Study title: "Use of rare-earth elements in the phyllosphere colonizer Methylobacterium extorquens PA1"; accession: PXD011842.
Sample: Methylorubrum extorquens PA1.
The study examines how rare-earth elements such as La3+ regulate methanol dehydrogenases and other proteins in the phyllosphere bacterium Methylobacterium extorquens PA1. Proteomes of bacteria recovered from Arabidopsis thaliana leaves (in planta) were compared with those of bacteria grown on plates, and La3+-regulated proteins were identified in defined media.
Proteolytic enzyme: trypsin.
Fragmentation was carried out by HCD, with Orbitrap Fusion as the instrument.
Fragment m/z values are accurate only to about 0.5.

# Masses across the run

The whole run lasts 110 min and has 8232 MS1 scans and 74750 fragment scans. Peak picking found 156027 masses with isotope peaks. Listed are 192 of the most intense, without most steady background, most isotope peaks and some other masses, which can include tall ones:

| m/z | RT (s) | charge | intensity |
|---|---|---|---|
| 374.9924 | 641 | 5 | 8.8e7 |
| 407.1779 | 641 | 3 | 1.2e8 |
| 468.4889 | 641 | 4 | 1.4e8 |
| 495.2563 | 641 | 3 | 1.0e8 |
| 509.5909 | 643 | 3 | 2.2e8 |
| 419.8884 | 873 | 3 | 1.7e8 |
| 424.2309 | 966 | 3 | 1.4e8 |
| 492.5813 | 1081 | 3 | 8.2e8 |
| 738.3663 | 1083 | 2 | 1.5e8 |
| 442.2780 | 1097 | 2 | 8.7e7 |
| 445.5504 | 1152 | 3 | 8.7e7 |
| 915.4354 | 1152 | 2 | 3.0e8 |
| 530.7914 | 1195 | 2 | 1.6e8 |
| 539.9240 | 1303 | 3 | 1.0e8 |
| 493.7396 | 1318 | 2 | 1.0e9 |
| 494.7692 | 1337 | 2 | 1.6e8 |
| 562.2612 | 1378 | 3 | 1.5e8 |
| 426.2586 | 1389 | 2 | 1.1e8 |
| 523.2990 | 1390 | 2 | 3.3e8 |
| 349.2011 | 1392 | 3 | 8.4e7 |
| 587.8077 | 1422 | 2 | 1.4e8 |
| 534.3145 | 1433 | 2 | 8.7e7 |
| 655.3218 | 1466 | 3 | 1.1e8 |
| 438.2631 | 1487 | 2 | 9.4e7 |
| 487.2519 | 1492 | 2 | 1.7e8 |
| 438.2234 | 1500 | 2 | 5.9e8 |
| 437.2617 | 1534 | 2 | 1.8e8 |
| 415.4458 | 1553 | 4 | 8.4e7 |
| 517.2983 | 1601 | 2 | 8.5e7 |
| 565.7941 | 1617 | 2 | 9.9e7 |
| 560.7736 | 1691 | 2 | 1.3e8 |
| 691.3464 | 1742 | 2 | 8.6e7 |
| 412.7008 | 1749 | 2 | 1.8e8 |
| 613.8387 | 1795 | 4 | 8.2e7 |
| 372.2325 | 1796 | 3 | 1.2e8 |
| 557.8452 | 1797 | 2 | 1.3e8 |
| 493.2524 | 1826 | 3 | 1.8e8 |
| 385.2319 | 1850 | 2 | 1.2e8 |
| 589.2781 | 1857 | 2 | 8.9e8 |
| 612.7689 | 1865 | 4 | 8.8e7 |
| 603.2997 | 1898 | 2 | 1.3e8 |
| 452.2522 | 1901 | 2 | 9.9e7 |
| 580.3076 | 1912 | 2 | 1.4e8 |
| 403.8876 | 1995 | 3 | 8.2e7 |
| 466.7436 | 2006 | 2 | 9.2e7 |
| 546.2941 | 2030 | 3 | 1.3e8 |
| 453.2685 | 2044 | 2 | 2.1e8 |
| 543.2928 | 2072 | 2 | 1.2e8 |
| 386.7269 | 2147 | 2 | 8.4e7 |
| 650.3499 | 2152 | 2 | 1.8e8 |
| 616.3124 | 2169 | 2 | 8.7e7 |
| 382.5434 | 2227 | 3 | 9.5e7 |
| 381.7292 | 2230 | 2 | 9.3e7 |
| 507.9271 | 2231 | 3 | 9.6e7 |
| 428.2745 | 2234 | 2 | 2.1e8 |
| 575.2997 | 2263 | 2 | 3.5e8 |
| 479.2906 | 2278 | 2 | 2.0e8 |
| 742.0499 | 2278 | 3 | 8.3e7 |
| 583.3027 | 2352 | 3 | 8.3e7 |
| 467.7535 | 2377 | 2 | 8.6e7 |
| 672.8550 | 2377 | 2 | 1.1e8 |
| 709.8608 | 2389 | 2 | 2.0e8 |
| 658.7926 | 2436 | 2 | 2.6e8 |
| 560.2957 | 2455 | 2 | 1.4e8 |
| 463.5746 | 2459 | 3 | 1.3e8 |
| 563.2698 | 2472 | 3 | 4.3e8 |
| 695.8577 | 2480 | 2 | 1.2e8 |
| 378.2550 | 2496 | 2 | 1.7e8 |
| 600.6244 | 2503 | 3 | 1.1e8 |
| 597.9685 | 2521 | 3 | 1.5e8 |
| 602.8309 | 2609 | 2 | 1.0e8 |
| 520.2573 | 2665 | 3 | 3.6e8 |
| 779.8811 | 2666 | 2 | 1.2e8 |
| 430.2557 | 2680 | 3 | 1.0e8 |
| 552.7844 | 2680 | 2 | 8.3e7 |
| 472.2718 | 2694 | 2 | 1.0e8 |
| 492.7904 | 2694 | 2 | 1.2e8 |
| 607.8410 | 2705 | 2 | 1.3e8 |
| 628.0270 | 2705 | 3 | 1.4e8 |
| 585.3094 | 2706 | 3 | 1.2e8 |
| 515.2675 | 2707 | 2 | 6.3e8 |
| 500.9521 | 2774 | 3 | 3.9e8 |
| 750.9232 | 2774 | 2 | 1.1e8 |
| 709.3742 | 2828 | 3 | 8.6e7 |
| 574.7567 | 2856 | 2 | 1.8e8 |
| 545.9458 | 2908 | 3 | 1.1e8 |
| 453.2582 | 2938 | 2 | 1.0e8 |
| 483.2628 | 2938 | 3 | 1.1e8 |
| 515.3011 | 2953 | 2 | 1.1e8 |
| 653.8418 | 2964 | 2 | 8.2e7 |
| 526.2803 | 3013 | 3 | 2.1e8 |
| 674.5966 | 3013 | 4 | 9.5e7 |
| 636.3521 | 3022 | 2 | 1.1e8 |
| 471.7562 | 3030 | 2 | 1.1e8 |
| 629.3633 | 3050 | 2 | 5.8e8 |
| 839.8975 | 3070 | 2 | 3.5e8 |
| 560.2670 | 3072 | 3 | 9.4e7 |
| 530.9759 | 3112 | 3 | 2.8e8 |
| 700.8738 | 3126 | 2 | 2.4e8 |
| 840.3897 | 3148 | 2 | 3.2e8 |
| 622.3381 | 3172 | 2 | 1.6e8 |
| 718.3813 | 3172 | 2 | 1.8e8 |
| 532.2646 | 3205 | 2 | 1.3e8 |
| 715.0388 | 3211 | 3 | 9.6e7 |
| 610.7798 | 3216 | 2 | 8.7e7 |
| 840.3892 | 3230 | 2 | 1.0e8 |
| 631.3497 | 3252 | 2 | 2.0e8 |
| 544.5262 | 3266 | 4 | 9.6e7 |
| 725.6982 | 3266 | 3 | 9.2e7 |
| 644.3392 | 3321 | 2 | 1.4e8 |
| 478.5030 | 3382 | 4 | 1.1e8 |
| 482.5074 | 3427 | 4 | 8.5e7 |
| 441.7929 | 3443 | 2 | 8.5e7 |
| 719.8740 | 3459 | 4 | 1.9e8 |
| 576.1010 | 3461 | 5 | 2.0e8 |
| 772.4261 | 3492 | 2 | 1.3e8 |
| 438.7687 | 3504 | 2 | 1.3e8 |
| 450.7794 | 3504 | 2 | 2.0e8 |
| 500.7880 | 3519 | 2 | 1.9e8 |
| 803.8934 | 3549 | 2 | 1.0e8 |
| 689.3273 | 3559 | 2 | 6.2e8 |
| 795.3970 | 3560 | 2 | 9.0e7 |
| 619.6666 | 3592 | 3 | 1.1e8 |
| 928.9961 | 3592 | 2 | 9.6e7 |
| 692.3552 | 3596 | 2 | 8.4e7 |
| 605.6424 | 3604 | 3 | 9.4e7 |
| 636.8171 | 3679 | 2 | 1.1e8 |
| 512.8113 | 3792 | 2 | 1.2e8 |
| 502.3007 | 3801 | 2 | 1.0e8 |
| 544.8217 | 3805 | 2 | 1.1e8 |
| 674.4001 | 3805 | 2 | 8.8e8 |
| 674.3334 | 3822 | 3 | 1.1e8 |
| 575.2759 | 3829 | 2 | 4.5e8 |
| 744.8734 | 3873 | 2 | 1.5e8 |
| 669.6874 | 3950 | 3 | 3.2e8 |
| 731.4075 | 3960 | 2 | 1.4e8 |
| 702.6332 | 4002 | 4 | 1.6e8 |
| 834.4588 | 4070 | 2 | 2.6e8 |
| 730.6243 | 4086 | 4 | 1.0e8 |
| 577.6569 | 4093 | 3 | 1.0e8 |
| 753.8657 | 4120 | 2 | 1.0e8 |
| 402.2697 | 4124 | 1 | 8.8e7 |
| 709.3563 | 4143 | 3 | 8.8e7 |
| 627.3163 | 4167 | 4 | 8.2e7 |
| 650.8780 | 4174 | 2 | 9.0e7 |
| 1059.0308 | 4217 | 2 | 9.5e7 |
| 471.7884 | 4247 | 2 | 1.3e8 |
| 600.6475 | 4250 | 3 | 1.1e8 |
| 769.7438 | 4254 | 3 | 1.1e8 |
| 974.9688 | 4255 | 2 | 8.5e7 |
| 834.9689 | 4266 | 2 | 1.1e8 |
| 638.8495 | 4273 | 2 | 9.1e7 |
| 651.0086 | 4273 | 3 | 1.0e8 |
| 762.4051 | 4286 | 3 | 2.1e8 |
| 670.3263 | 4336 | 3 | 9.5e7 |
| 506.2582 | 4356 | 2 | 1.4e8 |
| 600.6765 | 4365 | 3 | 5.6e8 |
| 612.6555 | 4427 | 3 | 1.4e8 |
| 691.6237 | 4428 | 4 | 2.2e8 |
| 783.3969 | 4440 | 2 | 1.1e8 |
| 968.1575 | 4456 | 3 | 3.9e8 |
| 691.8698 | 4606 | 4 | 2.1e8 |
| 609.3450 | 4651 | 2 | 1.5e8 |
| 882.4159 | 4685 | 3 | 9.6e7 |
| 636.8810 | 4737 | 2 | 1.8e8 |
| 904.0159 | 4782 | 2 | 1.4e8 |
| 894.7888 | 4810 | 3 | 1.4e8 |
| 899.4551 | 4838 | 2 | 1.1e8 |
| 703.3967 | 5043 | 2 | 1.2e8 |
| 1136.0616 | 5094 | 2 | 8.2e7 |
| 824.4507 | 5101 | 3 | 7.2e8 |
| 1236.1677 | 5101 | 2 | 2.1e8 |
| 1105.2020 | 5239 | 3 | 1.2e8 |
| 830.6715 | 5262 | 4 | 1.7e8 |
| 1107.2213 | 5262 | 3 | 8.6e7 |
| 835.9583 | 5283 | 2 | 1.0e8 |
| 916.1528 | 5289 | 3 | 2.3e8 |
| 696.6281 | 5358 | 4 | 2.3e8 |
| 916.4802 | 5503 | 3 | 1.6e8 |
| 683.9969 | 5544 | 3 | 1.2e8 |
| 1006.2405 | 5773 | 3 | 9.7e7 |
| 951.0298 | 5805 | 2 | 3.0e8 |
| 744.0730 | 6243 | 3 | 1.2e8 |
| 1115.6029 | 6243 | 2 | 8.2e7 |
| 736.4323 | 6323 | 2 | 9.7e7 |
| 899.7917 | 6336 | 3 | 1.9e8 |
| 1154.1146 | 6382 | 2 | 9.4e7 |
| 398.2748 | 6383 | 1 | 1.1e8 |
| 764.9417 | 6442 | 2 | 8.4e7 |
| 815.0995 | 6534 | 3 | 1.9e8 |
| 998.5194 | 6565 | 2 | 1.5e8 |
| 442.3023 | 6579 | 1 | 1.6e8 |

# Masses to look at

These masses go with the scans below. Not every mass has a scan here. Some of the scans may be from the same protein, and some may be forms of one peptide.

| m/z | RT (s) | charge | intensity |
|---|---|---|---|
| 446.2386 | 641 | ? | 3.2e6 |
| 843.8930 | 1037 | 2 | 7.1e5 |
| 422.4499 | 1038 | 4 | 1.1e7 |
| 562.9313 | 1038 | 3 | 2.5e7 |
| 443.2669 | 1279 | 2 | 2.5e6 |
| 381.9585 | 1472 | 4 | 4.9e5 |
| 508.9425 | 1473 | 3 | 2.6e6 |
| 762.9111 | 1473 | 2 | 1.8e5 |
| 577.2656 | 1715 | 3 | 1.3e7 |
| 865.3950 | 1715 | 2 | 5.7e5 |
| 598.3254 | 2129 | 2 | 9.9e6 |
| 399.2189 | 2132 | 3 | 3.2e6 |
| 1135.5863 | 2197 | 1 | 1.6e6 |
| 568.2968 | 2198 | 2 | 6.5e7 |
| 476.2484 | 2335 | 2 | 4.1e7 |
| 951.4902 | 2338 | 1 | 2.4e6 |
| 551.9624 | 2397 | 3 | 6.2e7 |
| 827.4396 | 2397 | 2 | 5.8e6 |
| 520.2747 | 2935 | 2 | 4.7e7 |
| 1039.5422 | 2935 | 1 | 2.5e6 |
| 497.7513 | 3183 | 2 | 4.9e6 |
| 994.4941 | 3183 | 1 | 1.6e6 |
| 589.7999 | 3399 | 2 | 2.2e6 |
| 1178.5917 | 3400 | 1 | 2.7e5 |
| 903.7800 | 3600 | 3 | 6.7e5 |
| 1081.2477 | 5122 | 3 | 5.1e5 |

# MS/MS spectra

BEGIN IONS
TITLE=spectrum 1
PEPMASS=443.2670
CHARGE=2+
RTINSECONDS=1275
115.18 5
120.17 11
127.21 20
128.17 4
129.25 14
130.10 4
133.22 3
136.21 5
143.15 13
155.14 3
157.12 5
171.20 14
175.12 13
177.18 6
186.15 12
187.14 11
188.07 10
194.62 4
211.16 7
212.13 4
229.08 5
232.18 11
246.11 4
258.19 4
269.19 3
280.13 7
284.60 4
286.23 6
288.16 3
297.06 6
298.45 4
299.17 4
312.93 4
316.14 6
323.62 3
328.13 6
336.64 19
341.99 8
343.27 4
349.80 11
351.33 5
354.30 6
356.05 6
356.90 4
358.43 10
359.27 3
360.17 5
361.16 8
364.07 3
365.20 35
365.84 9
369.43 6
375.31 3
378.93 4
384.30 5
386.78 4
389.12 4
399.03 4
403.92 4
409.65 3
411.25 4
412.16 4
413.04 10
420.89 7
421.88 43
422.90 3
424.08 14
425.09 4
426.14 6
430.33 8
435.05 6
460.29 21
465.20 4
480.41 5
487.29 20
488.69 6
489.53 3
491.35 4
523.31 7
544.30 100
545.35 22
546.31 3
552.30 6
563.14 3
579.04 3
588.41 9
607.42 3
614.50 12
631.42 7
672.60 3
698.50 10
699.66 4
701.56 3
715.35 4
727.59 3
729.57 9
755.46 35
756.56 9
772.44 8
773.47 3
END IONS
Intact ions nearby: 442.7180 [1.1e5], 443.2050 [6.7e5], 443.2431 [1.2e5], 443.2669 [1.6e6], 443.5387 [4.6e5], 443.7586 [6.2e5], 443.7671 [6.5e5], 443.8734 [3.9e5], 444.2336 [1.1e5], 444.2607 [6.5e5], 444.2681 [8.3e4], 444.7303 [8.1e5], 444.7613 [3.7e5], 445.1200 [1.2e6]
Labelled peaks:
ion	m/z
y(1)	175.12
y(2)	246.11
y(4)	430.33
y(5)	487.29
y(6)	544.30
y(7)	715.35
y(7)^2+	358.43
y(8)	772.44
b(2)	171.20
y(8)-17	755.46
a(2)	143.15
y(6) isotope	545.35
y(8)-17 isotope	756.56
y(8) isotope	773.47
Match: IGK[+43.0058]GGAIAR (prob. 0.80); or [+43.0058]-IGKGGAIAR (prob. 0.10)
These differ only in where the modification sits.
Protein: Large ribosomal subunit protein uL2 (rplB, A9W4Q4, Methylorubrum extorquens)

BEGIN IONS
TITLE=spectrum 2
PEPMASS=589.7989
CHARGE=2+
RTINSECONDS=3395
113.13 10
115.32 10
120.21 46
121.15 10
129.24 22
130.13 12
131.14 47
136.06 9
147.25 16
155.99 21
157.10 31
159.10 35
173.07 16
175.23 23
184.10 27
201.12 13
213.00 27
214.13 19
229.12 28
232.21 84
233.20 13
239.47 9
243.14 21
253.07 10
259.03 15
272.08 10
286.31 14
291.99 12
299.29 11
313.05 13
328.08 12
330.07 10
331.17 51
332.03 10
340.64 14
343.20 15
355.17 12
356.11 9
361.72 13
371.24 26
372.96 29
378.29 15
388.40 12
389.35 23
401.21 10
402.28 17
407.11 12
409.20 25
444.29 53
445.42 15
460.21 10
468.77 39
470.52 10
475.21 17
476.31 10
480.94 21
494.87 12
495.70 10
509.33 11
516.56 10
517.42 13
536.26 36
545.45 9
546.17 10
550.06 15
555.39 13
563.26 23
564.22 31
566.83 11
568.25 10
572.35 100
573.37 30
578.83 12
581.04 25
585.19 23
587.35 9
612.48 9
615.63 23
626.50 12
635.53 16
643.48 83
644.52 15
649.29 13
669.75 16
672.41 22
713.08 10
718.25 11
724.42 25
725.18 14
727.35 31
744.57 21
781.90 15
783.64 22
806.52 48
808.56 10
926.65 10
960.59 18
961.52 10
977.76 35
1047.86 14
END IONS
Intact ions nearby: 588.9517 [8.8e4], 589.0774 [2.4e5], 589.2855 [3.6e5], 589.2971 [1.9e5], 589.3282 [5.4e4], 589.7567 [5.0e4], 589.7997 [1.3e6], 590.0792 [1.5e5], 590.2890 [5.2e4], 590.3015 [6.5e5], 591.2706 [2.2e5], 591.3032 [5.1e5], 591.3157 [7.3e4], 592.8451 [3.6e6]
Labelled peaks:
ion	m/z
y(1)	175.23
y(2)	232.21
y(3)	331.17
y(4)	444.29
y(5)	572.35
y(6)	643.48
y(7)	806.52
y(9)	977.76
b(1)	131.14
b(3)	259.03
b(5)	536.26
y(1)-18	157.10
b(2)-18	184.10
b(4)-18	355.17
precursor-18^2+	581.04
imm(Y)	136.06
y(4) isotope	445.42
y(5) isotope	573.37
y(6) isotope	644.52
Match: [+43.0058]-SAGNYAQIVGR (prob. 0.85)
Protein: Large ribosomal subunit protein uL2 (rplB, A9W4Q4, Methylorubrum extorquens)

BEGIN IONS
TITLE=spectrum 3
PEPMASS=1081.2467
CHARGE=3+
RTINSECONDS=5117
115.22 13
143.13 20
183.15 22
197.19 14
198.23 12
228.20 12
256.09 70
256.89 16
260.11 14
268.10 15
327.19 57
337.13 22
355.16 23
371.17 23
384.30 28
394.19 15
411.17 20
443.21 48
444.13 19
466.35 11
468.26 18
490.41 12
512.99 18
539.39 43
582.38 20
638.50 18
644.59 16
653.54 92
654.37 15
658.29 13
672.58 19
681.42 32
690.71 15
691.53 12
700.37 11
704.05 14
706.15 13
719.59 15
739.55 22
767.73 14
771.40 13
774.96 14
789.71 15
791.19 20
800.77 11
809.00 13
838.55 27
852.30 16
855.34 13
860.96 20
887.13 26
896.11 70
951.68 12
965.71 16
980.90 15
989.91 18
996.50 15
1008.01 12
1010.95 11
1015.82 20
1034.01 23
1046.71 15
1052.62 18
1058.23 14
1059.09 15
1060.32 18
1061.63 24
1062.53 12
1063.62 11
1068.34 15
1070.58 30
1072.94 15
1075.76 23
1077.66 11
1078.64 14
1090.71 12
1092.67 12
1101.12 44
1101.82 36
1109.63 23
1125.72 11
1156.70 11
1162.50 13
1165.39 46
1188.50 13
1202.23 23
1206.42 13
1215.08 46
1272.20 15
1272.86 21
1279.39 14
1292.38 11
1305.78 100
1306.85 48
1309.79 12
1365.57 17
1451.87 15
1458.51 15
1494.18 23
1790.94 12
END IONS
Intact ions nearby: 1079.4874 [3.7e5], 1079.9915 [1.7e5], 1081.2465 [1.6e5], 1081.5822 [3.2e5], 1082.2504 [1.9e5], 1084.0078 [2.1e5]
Labelled peaks:
ion	m/z
y(2)	260.11
y(6)	739.55
y(7)	838.55
y(8)	951.68
y(9)	1052.62
y(10)	1109.63
y(12)	1305.78
y(12)^2+	653.54
y(15)^2+	791.19
y(17)	1790.94
y(17)^2+	896.11
y(22)^2+	1101.12
y(23)^2+	1165.39
y(24)^2+	1215.08
y(25)^2+	1272.20
y(27)^2+	1365.57
y(29)^2+	1458.51
y(30)^3+	996.50
b(1)	143.13
b(2)	256.09
b(3)	327.19
b(4)	384.30
b(13)	1309.79
b(15)	1451.87
b(16)^2+	774.96
y(17)-18^2+	887.13
b(6)-18	582.38
b(7)-18	681.42
b(22)-18^2+	1058.23
a(2)	228.20
y(12) isotope	1306.85
Match: [+43.0058]-VIAGESVDVKPGNAAPIGSMPVGTIVHNVELK (prob. 0.85)
Protein: Large ribosomal subunit protein uL2 (rplB, A9W4Q4, Methylorubrum extorquens)

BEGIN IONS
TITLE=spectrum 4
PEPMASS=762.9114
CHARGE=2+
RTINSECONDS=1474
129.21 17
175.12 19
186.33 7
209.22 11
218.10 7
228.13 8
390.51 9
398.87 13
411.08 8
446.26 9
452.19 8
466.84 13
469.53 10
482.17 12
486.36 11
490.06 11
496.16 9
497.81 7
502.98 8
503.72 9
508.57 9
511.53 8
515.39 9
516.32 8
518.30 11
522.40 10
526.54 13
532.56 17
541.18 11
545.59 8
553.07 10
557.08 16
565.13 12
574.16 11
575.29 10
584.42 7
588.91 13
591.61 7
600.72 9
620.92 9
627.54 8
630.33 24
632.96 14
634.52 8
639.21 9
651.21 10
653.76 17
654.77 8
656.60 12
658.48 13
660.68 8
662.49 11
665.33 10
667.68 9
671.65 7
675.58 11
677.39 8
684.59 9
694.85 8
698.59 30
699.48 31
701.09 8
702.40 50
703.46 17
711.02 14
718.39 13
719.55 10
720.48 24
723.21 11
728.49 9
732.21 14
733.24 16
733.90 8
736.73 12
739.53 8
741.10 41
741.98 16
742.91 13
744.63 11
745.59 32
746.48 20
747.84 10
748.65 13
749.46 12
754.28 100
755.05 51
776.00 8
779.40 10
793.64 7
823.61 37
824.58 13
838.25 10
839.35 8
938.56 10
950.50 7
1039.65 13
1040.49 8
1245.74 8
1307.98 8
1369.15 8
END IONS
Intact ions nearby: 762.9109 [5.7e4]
Labelled peaks:
ion	m/z
y(1)	175.12
y(7)	823.61
y(8)	938.56
y(9)	1039.65
y(11)^2+	662.49
b(4)	486.36
b(6)	702.40
b(8)	950.50
y(9)-18^2+	511.53
b(11)-18	1245.74
precursor-18^2+	754.28
b(6) isotope	703.46
y(7) isotope	824.58
y(9) isotope	1040.49
Match: SNKRTDTFILSSR (prob. 0.99)
Protein: Large ribosomal subunit protein uL2 (rplB, A9W4Q4, Methylorubrum extorquens)

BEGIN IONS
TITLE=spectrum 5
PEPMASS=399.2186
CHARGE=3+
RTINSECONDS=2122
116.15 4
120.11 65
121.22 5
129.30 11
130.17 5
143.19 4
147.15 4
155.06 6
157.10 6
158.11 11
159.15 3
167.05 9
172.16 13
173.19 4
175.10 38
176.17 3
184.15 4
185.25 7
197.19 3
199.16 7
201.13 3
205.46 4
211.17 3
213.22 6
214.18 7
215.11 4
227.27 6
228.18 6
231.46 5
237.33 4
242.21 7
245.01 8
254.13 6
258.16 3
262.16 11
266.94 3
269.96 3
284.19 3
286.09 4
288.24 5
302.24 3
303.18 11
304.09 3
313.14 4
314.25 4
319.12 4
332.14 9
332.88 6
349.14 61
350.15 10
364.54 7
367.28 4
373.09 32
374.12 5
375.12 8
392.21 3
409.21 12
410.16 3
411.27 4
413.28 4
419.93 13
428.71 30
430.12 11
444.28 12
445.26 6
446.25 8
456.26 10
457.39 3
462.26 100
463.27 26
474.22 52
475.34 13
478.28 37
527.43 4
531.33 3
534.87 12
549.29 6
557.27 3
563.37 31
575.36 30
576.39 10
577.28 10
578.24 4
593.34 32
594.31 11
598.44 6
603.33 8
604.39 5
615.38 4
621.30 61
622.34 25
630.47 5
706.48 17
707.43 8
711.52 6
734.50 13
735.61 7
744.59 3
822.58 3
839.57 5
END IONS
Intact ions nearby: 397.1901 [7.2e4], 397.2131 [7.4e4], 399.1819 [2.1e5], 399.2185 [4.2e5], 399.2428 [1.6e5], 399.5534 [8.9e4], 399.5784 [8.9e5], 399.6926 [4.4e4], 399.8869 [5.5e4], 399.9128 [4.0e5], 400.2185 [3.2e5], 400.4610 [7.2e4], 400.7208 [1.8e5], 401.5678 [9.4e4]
Relative to scan 4, the neutral mass is about 329.17 Da lighter. The peaks in common include scan 4's y(1). Moved by the same mass: scan 4's b(6) to 373.09 (b(3) here), b(8) to 621.30 (b(5) here).
Labelled peaks:
ion	m/z
y(1)	175.10
y(2)	262.16
y(3)	349.14
y(4)	462.26
y(5)	575.36
b(2)	258.16
b(3)	373.09
b(4)	474.22
b(5)	621.30
b(6)	734.50
y(1)-17	158.11
y(3)-17	332.14
y(4)-18	444.28
b(4)-18	456.26
imm(F)	120.11
y(3) isotope	350.15
b(3) isotope	374.12
b(4)-18 isotope	457.39
y(4) isotope	463.27
b(4) isotope	475.34
y(5) isotope	576.39
b(5) isotope	622.34
b(6) isotope	735.61
Match: RTDTFILSSR (prob. 0.99)
Protein: Large ribosomal subunit protein uL2 (rplB, A9W4Q4, Methylorubrum extorquens)

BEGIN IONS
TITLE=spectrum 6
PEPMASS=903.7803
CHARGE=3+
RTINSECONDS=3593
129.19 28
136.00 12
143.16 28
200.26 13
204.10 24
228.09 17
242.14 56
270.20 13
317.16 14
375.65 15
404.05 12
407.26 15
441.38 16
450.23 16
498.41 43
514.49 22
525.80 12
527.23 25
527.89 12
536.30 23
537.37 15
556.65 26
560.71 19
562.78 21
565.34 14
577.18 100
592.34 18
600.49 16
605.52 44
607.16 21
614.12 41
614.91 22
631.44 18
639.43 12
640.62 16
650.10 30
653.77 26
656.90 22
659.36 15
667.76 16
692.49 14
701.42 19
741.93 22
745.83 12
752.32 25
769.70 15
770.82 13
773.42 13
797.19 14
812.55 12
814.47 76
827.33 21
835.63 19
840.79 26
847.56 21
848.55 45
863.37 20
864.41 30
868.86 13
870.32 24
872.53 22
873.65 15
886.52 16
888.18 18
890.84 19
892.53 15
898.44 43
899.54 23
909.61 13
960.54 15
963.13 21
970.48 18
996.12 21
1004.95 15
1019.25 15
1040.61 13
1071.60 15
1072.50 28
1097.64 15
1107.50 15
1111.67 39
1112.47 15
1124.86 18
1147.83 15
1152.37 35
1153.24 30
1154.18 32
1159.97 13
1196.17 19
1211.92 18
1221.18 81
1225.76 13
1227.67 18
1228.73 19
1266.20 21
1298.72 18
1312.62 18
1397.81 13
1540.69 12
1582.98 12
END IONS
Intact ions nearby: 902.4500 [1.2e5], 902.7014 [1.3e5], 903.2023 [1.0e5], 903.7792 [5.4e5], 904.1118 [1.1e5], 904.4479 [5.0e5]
Labelled peaks:
ion	m/z
y(2)	204.10
y(3)	317.16
y(4)	404.05
y(6)	631.44
y(10)	1111.67
y(11)	1225.76
y(12)	1312.62
y(12)^2+	656.90
y(14)^2+	741.93
y(17)^2+	870.32
y(22)^2+	1152.37
y(23)^3+	814.47
b(2)	270.20
b(3)	407.26
b(5)	592.34
b(6)	752.32
b(8)	970.48
b(9)	1071.60
b(9)^2+	536.30
b(11)	1227.67
b(11)^2+	614.12
b(12)	1298.72
b(13)	1397.81
b(16)^2+	848.55
a(1)	143.16
a(2)	242.14
b(7)^2+ or y(8)^2+	450.23
b(12)^2+ or b(18)^3+	650.10
y(10) isotope	1112.47
Match: [+57.0215]-LVHGQC[+57.0215]FATVGAVSNPDHMNISLGK (prob. 0.45)
Protein: Large ribosomal subunit protein uL2 (rplB, A9W4Q4, Methylorubrum extorquens), if the peptide is right

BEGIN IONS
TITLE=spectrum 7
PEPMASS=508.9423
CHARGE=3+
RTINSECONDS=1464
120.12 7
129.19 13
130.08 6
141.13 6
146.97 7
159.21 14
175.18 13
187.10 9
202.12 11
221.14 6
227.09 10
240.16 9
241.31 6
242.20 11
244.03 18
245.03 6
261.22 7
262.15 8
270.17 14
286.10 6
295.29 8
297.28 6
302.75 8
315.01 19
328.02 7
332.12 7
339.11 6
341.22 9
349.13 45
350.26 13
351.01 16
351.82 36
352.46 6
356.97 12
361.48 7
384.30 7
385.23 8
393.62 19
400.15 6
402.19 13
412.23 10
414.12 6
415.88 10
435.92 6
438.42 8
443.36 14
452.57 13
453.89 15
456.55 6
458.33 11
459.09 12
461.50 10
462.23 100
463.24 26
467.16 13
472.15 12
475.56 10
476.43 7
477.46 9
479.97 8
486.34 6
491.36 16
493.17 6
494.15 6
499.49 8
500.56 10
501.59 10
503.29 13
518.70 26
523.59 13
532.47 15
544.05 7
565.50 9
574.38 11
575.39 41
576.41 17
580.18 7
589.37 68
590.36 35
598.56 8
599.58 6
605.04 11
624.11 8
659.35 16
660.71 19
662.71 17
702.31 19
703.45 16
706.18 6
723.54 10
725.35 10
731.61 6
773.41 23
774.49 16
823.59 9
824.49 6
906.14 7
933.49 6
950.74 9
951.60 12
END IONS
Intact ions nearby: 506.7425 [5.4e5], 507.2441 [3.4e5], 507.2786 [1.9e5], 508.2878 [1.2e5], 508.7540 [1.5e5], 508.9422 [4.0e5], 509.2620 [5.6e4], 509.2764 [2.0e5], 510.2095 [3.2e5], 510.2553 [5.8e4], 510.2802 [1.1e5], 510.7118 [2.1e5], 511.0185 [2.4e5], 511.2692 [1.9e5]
Same neutral mass as scan 4, in a different charge state and at about the same time. The peaks in common include scan 4's b(4), b(6), y(1), y(7) and y(11)^2+.
Labelled peaks:
ion	m/z
y(1)	175.18
y(2)	262.15
y(3)	349.13
y(4)	462.23
y(5)	575.39
y(7)	823.59
y(7)^2+	412.23
y(10)^2+	598.56
y(11)^2+	662.71
b(2)	202.12
b(4)	486.34
b(6)	702.31
b(6)^2+	351.82
b(7)^2+	402.19
b(9)^2+	532.47
y(3)-17	332.12
imm(F)	120.12
y(3) isotope	350.26
y(4) isotope	463.24
y(5) isotope	576.41
y(7) isotope	824.49
Match: SNKRTDTFILSSR (prob. 0.99)
Protein: Large ribosomal subunit protein uL2 (rplB, A9W4Q4, Methylorubrum extorquens)

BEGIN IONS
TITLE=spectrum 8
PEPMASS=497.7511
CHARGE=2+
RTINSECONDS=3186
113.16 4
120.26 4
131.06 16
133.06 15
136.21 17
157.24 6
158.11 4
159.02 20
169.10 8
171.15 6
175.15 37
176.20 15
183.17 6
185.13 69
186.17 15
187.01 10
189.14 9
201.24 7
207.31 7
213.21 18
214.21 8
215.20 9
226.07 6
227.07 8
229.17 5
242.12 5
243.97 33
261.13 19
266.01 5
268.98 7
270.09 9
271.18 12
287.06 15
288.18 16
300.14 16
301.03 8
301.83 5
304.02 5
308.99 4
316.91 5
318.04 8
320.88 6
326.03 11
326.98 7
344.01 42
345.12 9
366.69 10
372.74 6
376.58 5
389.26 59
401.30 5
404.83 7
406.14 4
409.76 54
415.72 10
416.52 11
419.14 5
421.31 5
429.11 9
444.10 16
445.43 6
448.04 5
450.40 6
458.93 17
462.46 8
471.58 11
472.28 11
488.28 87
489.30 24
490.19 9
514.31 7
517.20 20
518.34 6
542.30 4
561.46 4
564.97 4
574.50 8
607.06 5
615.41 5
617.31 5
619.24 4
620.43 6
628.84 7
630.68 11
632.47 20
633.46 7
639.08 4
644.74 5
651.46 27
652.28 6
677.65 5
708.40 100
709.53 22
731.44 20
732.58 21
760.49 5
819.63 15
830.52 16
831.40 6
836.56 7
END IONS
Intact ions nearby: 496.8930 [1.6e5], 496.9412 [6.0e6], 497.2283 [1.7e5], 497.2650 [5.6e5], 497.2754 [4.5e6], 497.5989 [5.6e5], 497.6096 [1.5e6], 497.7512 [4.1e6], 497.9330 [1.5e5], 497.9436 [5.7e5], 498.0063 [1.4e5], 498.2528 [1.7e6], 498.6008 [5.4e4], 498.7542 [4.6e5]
Labelled peaks:
ion	m/z
y(1)	175.15
y(2)	288.18
y(3)	389.26
y(4)	488.28
y(5)	651.46
y(6)	708.40
b(1)	159.02
b(2)	287.06
b(3)	344.01
y(2)-17	271.18
y(7)-18^2+	409.76
b(2)-18	268.98
b(2)-17	270.09
a(1)	131.06
imm(Y)	136.21
y(4) isotope	489.30
y(5) isotope	652.28
y(6) isotope	709.53
Match: [+43.0058]-DQGYVTLR (prob. 0.90)
Protein: Large ribosomal subunit protein uL2 (rplB, A9W4Q4, Methylorubrum extorquens)

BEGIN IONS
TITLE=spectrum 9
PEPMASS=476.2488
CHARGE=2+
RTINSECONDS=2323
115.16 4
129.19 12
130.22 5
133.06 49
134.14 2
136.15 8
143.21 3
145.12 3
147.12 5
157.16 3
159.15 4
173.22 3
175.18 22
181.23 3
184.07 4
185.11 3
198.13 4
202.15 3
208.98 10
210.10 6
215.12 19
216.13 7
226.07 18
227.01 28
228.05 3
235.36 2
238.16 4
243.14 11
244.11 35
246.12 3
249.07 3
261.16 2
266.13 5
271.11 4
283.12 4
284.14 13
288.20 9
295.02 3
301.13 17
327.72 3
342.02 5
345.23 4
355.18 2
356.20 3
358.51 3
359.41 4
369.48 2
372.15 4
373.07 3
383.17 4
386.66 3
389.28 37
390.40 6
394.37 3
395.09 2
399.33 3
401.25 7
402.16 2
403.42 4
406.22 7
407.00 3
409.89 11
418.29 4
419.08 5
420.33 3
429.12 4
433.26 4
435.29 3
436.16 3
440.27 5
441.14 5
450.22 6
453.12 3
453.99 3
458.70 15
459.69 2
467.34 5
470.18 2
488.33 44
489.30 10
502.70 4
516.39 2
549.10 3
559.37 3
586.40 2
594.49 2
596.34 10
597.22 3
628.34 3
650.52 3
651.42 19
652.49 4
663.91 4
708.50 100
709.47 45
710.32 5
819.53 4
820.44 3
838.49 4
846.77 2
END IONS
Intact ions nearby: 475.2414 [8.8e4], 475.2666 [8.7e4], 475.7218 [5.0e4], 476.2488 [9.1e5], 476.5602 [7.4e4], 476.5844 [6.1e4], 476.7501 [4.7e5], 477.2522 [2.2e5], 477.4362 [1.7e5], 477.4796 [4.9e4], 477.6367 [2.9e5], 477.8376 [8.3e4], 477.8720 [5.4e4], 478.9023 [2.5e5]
Against scan 8, this peptide measures about 43.00 Da lighter. Recurring here: that scan's y(1), y(2), y(3), y(4), y(5) and y(6). Moved by the same mass: that scan's b(2) to 244.11, b(3) to 301.13.
Labelled peaks:
ion	m/z
y(1)	175.18
y(2)	288.20
y(3)	389.28
y(4)	488.33
y(5)	651.42
y(6)	708.50
b(2)	244.11
b(3)	301.13
y(1)-18	157.16
y(7)-18^2+	409.89
b(2)-18	226.07
b(2)-17	227.01
b(3)-18	283.12
b(3)-17	284.14
imm(Y)	136.15
y(3) isotope	390.40
y(4) isotope	489.30
y(5) isotope	652.49
y(6) isotope	709.47
Match: DQGYVTLR (prob. 0.99)
Protein: Large ribosomal subunit protein uL2 (rplB, A9W4Q4, Methylorubrum extorquens)

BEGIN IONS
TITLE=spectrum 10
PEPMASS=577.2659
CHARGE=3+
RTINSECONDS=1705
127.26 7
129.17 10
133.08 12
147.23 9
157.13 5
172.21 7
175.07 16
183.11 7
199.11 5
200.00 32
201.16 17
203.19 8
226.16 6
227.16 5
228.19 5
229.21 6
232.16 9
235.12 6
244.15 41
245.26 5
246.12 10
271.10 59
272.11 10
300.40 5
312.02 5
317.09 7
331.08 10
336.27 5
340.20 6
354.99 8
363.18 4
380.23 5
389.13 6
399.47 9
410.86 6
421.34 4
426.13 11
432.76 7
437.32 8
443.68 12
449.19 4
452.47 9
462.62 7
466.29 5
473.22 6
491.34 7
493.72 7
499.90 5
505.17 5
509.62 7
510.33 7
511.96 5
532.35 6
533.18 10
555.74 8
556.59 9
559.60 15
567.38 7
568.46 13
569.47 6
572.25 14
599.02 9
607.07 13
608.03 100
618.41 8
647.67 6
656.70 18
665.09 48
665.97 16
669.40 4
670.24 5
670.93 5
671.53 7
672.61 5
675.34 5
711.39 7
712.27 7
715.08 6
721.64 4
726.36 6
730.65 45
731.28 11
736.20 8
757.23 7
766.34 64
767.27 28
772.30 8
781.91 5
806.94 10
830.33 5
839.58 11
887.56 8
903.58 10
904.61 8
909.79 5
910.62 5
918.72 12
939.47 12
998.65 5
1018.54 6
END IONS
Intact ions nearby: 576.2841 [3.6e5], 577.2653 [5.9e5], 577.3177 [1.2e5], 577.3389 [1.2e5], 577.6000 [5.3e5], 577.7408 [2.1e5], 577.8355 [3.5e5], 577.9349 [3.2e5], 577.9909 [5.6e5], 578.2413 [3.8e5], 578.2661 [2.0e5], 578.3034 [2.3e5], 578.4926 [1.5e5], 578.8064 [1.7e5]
Labelled peaks:
ion	m/z
y(1)	175.07
y(2)	232.16
y(8)	766.34
y(9)^2+	452.47
y(11)^2+	559.60
y(12)^2+	608.03
y(13)^2+	665.09
y(14)^2+	730.65
b(2)	200.00
b(3)	271.10
b(7)	712.27
b(13)^2+	656.70
y(8) isotope	767.27
Match: [+43.0058]-GVAMNPVDHPHGGGEGR (prob. 0.85)
Protein: Large ribosomal subunit protein uL2 (rplB, A9W4Q4, Methylorubrum extorquens)

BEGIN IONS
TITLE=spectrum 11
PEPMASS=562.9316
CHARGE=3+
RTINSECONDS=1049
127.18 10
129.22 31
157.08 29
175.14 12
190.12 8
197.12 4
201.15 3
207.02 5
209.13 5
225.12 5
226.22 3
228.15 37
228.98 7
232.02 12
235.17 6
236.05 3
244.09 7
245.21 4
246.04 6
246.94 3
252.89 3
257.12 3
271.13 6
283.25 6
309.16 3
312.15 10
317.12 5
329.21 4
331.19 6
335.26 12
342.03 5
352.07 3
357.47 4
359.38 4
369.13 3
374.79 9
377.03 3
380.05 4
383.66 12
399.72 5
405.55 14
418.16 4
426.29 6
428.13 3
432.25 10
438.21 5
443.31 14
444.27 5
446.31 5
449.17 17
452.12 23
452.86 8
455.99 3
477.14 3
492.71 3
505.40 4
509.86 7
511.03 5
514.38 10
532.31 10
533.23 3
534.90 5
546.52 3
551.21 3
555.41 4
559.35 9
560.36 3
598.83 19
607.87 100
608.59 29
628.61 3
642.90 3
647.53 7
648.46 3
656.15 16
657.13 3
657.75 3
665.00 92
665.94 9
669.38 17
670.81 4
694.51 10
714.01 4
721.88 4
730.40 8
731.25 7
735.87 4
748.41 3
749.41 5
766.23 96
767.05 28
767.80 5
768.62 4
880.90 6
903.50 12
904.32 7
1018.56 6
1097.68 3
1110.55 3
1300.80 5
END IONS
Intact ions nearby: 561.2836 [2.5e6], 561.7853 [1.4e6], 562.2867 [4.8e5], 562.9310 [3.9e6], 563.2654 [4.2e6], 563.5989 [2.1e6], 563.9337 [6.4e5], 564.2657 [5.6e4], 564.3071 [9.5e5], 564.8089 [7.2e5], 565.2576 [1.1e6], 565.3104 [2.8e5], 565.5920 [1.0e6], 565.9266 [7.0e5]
Relative to scan 10, the neutral mass is about 43.00 Da lighter. Shared peaks include that scan's y(1), y(2), y(11)^2+, y(12)^2+, y(13)^2+ and y(14)^2+. Shifted by that mass: scan 10's b(2) to 157.08, b(3) to 228.15.
Labelled peaks:
ion	m/z
y(1)	175.14
y(2)	232.02
y(4)	418.16
y(6)	532.31
y(9)	903.50
y(11)^2+	559.35
y(12)^2+	607.87
y(13)^2+	665.00
y(14)^2+	730.40
b(2)	157.08
b(3)	228.15
y(8)-18^2+	374.79
a(2)	129.22
y(7)^2+ or b(7)^2+	335.26
y(8)^2+ or b(8)-18^2+	383.66
y(9)-18^2+ or b(14)^3+	443.31
y(9)^2+ or b(9)-18^2+	452.12
b(7) or y(7)	669.38
y(15)^2+ or y(8)	766.23
y(6) isotope	533.23
y(9) isotope	904.32
Match: GVAMNPVDHPHGGGEGR (prob. 0.99)
Protein: Large ribosomal subunit protein uL2 (rplB, A9W4Q4, Methylorubrum extorquens)

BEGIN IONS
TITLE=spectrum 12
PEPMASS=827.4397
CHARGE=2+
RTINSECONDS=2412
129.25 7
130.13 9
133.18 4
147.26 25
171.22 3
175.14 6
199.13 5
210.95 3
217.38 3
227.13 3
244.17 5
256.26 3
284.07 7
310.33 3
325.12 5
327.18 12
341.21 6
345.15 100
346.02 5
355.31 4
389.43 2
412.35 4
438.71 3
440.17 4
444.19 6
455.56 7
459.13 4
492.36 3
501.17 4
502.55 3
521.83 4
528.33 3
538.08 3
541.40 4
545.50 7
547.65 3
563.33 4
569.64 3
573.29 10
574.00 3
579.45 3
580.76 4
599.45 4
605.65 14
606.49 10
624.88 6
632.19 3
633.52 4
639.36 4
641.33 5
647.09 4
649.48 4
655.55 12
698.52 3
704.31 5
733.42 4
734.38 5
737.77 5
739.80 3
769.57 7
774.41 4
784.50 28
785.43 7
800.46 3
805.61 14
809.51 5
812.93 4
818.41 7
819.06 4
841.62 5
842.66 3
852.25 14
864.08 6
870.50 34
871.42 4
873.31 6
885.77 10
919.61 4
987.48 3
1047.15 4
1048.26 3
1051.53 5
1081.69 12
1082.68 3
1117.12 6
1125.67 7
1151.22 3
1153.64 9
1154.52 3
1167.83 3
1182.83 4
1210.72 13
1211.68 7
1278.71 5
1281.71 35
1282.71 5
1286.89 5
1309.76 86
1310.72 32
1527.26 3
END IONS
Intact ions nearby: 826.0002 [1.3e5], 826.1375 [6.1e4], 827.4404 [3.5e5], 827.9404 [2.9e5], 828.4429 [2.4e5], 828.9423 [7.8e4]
Labelled peaks:
ion	m/z
y(1)	147.26
y(3)	345.15
y(7)	784.50
y(8)	885.77
y(10)	1081.69
b(6)	573.29
b(8)	769.57
b(9)	870.50
b(11)	1153.64
b(12)	1210.72
b(13)	1309.76
b(13)^2+	655.55
y(1)-18	129.25
y(1)-17	130.13
y(3)-18	327.18
b(2)-18	171.22
a(6)	545.50
a(13)	1281.71
y(7) isotope	785.43
b(9) isotope	871.42
y(10) isotope	1082.68
b(11) isotope	1154.52
b(12) isotope	1211.68
b(13) isotope	1310.72
Match: TSGGRNPVTPWGVPTK (prob. 0.99)
Protein: Large ribosomal subunit protein uL2 (rplB, A9W4Q4, Methylorubrum extorquens)

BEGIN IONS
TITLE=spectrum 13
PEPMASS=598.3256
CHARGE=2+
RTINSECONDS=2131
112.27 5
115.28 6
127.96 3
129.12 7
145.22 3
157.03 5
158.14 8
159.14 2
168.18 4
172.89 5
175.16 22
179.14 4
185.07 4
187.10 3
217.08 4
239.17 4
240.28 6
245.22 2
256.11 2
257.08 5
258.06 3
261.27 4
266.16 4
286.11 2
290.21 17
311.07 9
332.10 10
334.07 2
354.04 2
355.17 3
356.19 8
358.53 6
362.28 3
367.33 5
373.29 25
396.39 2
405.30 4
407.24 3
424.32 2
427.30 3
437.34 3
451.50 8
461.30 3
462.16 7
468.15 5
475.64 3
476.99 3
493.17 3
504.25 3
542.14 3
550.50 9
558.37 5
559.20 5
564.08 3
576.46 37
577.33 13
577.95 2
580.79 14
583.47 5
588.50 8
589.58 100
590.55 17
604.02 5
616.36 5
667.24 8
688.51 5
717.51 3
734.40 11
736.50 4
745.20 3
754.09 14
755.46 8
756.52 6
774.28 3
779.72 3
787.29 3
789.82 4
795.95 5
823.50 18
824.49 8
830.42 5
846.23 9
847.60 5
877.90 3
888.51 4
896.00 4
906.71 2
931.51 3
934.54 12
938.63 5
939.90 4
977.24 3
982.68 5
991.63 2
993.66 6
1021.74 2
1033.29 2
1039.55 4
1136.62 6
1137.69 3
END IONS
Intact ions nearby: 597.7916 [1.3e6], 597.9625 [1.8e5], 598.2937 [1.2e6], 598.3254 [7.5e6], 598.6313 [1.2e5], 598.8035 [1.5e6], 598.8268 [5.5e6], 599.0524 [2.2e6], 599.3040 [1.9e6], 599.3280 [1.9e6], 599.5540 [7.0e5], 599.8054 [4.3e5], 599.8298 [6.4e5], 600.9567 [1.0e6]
Same neutral mass as scan 5, in a different charge state and at about the same time. Recurring here: scan 5's b(3), b(6) and y(1).
Labelled peaks:
ion	m/z
y(1)	175.16
y(7)	823.50
y(9)	1039.55
b(3)	373.29
b(6)	734.40
b(7)	847.60
b(8)	934.54
y(1)-17	158.14
y(3)-17	332.10
y(5)-17	558.37
b(2)-18	240.28
b(3)-18	355.17
b(3)-17	356.19
a(1)	129.12
precursor-18^2+	589.58
y(7) isotope	824.49
Match: RTDTFILSSR (prob. 0.99)
Protein: Large ribosomal subunit protein uL2 (rplB, A9W4Q4, Methylorubrum extorquens)

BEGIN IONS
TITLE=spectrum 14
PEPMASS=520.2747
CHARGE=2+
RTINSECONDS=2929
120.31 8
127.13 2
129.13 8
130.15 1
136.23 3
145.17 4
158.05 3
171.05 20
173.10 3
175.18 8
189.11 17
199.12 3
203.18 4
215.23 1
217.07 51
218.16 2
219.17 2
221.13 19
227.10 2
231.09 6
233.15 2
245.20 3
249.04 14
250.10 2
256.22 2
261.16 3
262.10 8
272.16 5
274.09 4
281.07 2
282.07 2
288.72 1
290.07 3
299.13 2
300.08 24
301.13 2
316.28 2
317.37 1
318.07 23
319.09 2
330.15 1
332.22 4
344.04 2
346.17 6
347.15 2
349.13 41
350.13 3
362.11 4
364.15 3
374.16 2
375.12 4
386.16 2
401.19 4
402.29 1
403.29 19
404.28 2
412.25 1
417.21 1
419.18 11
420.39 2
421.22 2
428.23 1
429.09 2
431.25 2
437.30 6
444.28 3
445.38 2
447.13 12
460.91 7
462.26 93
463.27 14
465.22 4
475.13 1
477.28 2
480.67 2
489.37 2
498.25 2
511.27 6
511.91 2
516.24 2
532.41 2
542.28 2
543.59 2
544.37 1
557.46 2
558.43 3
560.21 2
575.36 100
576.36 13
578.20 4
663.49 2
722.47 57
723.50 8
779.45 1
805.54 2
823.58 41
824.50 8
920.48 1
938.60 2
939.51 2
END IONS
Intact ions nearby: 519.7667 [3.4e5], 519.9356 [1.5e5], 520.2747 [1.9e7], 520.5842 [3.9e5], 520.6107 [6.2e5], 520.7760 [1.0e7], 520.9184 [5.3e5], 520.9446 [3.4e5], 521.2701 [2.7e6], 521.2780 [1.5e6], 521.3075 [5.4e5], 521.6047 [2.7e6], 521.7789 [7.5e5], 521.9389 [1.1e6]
Relative to scan 5, this peptide measures about 156.10 Da lighter. Shared peaks include that scan's y(1), y(2), y(3), y(4) and y(5). Moved by the same mass: scan 5's b(3) to 217.07 (b(2) here), b(4) to 318.07 (b(3) here), b(5) to 465.22 (b(4) here), b(6) to 578.20 (b(5) here).
Labelled peaks:
ion	m/z
y(1)	175.18
y(2)	262.10
y(3)	349.13
y(4)	462.26
y(5)	575.36
y(6)	722.47
y(7)	823.58
b(2)	217.07
b(3)	318.07
b(4)	465.22
b(5)	578.20
y(1)-17	158.05
y(2)-17	245.20
y(3)-17	332.22
y(4)-18	444.28
y(7)-18^2+	403.29
b(2)-18	199.12
b(3)-18	300.08
b(4)-18	447.13
b(5)-18	560.21
a(2)	189.11
a(3)	290.07
y(3) isotope	350.13
y(4) isotope	463.27
y(5) isotope	576.36
y(6) isotope	723.50
y(7) isotope	824.50
Match: TDTFILSSR (prob. 0.99)
Protein: Large ribosomal subunit protein uL2 (rplB, A9W4Q4, Methylorubrum extorquens)

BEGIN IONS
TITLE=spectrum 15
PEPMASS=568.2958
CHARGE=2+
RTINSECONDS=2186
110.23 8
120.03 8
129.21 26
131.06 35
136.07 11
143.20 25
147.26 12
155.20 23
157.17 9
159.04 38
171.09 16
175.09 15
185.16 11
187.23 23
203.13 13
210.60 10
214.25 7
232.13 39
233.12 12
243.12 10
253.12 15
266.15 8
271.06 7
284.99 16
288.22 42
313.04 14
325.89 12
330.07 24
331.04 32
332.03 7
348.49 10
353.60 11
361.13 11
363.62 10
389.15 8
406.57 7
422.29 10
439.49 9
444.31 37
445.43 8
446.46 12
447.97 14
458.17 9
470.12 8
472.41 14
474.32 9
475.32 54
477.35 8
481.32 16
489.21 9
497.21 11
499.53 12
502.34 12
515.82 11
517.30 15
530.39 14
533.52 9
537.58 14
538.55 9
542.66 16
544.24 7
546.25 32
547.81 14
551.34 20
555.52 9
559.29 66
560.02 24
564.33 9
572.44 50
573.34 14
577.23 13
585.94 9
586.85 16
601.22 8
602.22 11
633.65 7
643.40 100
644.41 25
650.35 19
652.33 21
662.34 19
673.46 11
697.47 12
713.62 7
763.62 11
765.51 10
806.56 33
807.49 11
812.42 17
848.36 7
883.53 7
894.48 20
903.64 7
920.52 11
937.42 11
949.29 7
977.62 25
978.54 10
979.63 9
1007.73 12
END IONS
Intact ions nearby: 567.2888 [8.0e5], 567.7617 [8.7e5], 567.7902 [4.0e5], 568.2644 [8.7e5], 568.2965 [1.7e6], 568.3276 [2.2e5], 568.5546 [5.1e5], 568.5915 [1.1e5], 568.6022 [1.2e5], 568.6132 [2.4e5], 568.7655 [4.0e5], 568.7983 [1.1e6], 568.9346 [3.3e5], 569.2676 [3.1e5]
Against scan 2, the neutral mass is about 43.01 Da lighter. Shared peaks include that scan's y(1), y(2), y(3), y(4), y(5), y(6), y(7) and y(9).
Labelled peaks:
ion	m/z
y(1)	175.09
y(2)	232.13
y(3)	331.04
y(4)	444.31
y(5)	572.44
y(6)	643.40
y(7)	806.56
y(8)	920.52
y(9)	977.62
b(2)	159.04
b(4)	330.07
b(6)	564.33
y(1)-18	157.17
y(2)-18	214.25
y(8)-17	903.64
b(4)-17	313.04
b(6)-18	546.25
a(2)	131.06
precursor-18^2+	559.29
imm(Y)	136.07
y(4) isotope	445.43
y(5) isotope	573.34
y(6) isotope	644.41
y(7) isotope	807.49
y(9) isotope	978.54
Match: SAGNYAQIVGR (prob. 0.99)
Protein: Large ribosomal subunit protein uL2 (rplB, A9W4Q4, Methylorubrum extorquens)

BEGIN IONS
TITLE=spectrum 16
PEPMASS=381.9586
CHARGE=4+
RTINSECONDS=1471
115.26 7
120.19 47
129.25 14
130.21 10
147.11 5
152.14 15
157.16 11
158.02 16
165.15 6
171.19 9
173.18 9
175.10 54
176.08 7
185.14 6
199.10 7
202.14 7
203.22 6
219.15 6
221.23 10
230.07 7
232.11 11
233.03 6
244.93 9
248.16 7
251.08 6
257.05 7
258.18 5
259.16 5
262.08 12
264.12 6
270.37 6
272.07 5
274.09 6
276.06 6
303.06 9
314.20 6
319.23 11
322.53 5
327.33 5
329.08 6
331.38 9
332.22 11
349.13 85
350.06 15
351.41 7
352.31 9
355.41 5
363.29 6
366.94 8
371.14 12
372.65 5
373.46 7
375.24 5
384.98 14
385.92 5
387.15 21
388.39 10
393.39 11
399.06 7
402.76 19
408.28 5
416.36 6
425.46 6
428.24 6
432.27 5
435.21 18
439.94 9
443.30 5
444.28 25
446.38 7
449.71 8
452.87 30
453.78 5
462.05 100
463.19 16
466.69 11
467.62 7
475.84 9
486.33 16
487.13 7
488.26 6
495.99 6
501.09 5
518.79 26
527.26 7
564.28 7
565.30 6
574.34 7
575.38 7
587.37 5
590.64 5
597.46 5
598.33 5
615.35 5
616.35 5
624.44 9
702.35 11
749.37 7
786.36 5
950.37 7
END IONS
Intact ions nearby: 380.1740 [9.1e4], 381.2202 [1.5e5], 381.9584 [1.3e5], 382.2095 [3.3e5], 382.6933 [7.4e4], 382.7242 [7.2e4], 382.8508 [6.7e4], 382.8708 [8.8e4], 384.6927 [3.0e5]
The same neutral mass as scan 7, at another charge and at about the same time. Recurring here: that scan's b(2), b(4), b(6), y(1), y(2), y(3), y(4) and y(5).
Labelled peaks:
ion	m/z
y(1)	175.10
y(2)	262.08
y(3)	349.13
y(4)	462.05
y(5)	575.38
b(2)	202.14
b(4)	486.33
b(5)	587.37
b(6)	702.35
b(8)	950.37
b(8)^2+	475.84
y(1)-17	158.02
y(4)-18	444.28
b(8)-18^2+	466.69
imm(F)	120.19
y(3) isotope	350.06
y(4) isotope	463.19
Match: SNKRTDTFILSSR (prob. 0.99)
Protein: Large ribosomal subunit protein uL2 (rplB, A9W4Q4, Methylorubrum extorquens)

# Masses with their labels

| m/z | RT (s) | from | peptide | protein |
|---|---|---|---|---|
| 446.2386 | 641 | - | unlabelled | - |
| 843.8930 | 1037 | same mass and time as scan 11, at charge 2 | GVAMNPVDHPHGGGEGR | rplB |
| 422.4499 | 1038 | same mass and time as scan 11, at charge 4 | GVAMNPVDHPHGGGEGR | rplB |
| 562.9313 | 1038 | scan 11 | GVAMNPVDHPHGGGEGR | rplB |
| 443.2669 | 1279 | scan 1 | IGK[+43.0058]GGAIAR (site uncertain) | rplB |
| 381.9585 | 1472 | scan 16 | SNKRTDTFILSSR | rplB |
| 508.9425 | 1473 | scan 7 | SNKRTDTFILSSR | rplB |
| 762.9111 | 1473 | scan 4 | SNKRTDTFILSSR | rplB |
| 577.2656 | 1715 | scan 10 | [+43.0058]-GVAMNPVDHPHGGGEGR | rplB |
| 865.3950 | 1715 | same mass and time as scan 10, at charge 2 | [+43.0058]-GVAMNPVDHPHGGGEGR | rplB |
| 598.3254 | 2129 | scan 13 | RTDTFILSSR | rplB |
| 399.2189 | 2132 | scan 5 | RTDTFILSSR | rplB |
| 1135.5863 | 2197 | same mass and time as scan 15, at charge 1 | SAGNYAQIVGR | rplB |
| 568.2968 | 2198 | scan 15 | SAGNYAQIVGR | rplB |
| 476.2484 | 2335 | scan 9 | DQGYVTLR | rplB |
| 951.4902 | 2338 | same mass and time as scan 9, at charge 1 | DQGYVTLR | rplB |
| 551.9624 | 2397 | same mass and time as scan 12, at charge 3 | TSGGRNPVTPWGVPTK | rplB |
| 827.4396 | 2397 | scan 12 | TSGGRNPVTPWGVPTK | rplB |
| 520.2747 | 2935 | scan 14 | TDTFILSSR | rplB |
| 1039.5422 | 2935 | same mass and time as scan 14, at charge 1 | TDTFILSSR | rplB |
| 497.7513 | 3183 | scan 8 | [+43.0058]-DQGYVTLR | rplB |
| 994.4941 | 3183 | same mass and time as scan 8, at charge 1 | [+43.0058]-DQGYVTLR | rplB |
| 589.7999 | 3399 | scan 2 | [+43.0058]-SAGNYAQIVGR | rplB |
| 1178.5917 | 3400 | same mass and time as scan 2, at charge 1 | [+43.0058]-SAGNYAQIVGR | rplB |
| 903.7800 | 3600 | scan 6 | [+57.0215]-LVHGQC[+57.0215]FATVGAVSNPDHMNISLGK (only a guess) | rplB, if the peptide is right |
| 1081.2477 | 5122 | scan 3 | [+43.0058]-VIAGESVDVKPGNAAPIGSMPVGTIVHNVELK | rplB |

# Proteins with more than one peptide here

- Scans 1, 2, 3, 4, 5, 7, 8, 9, 10, 11, 12, 13, 14, 15 and 16: 9 peptides of Large ribosomal subunit protein uL2 (rplB, A9W4Q4, Methylorubrum extorquens). These scans cover residues 117-176, 223-255 and 261-273 of its 278 residues. Scan 6 may belong here too.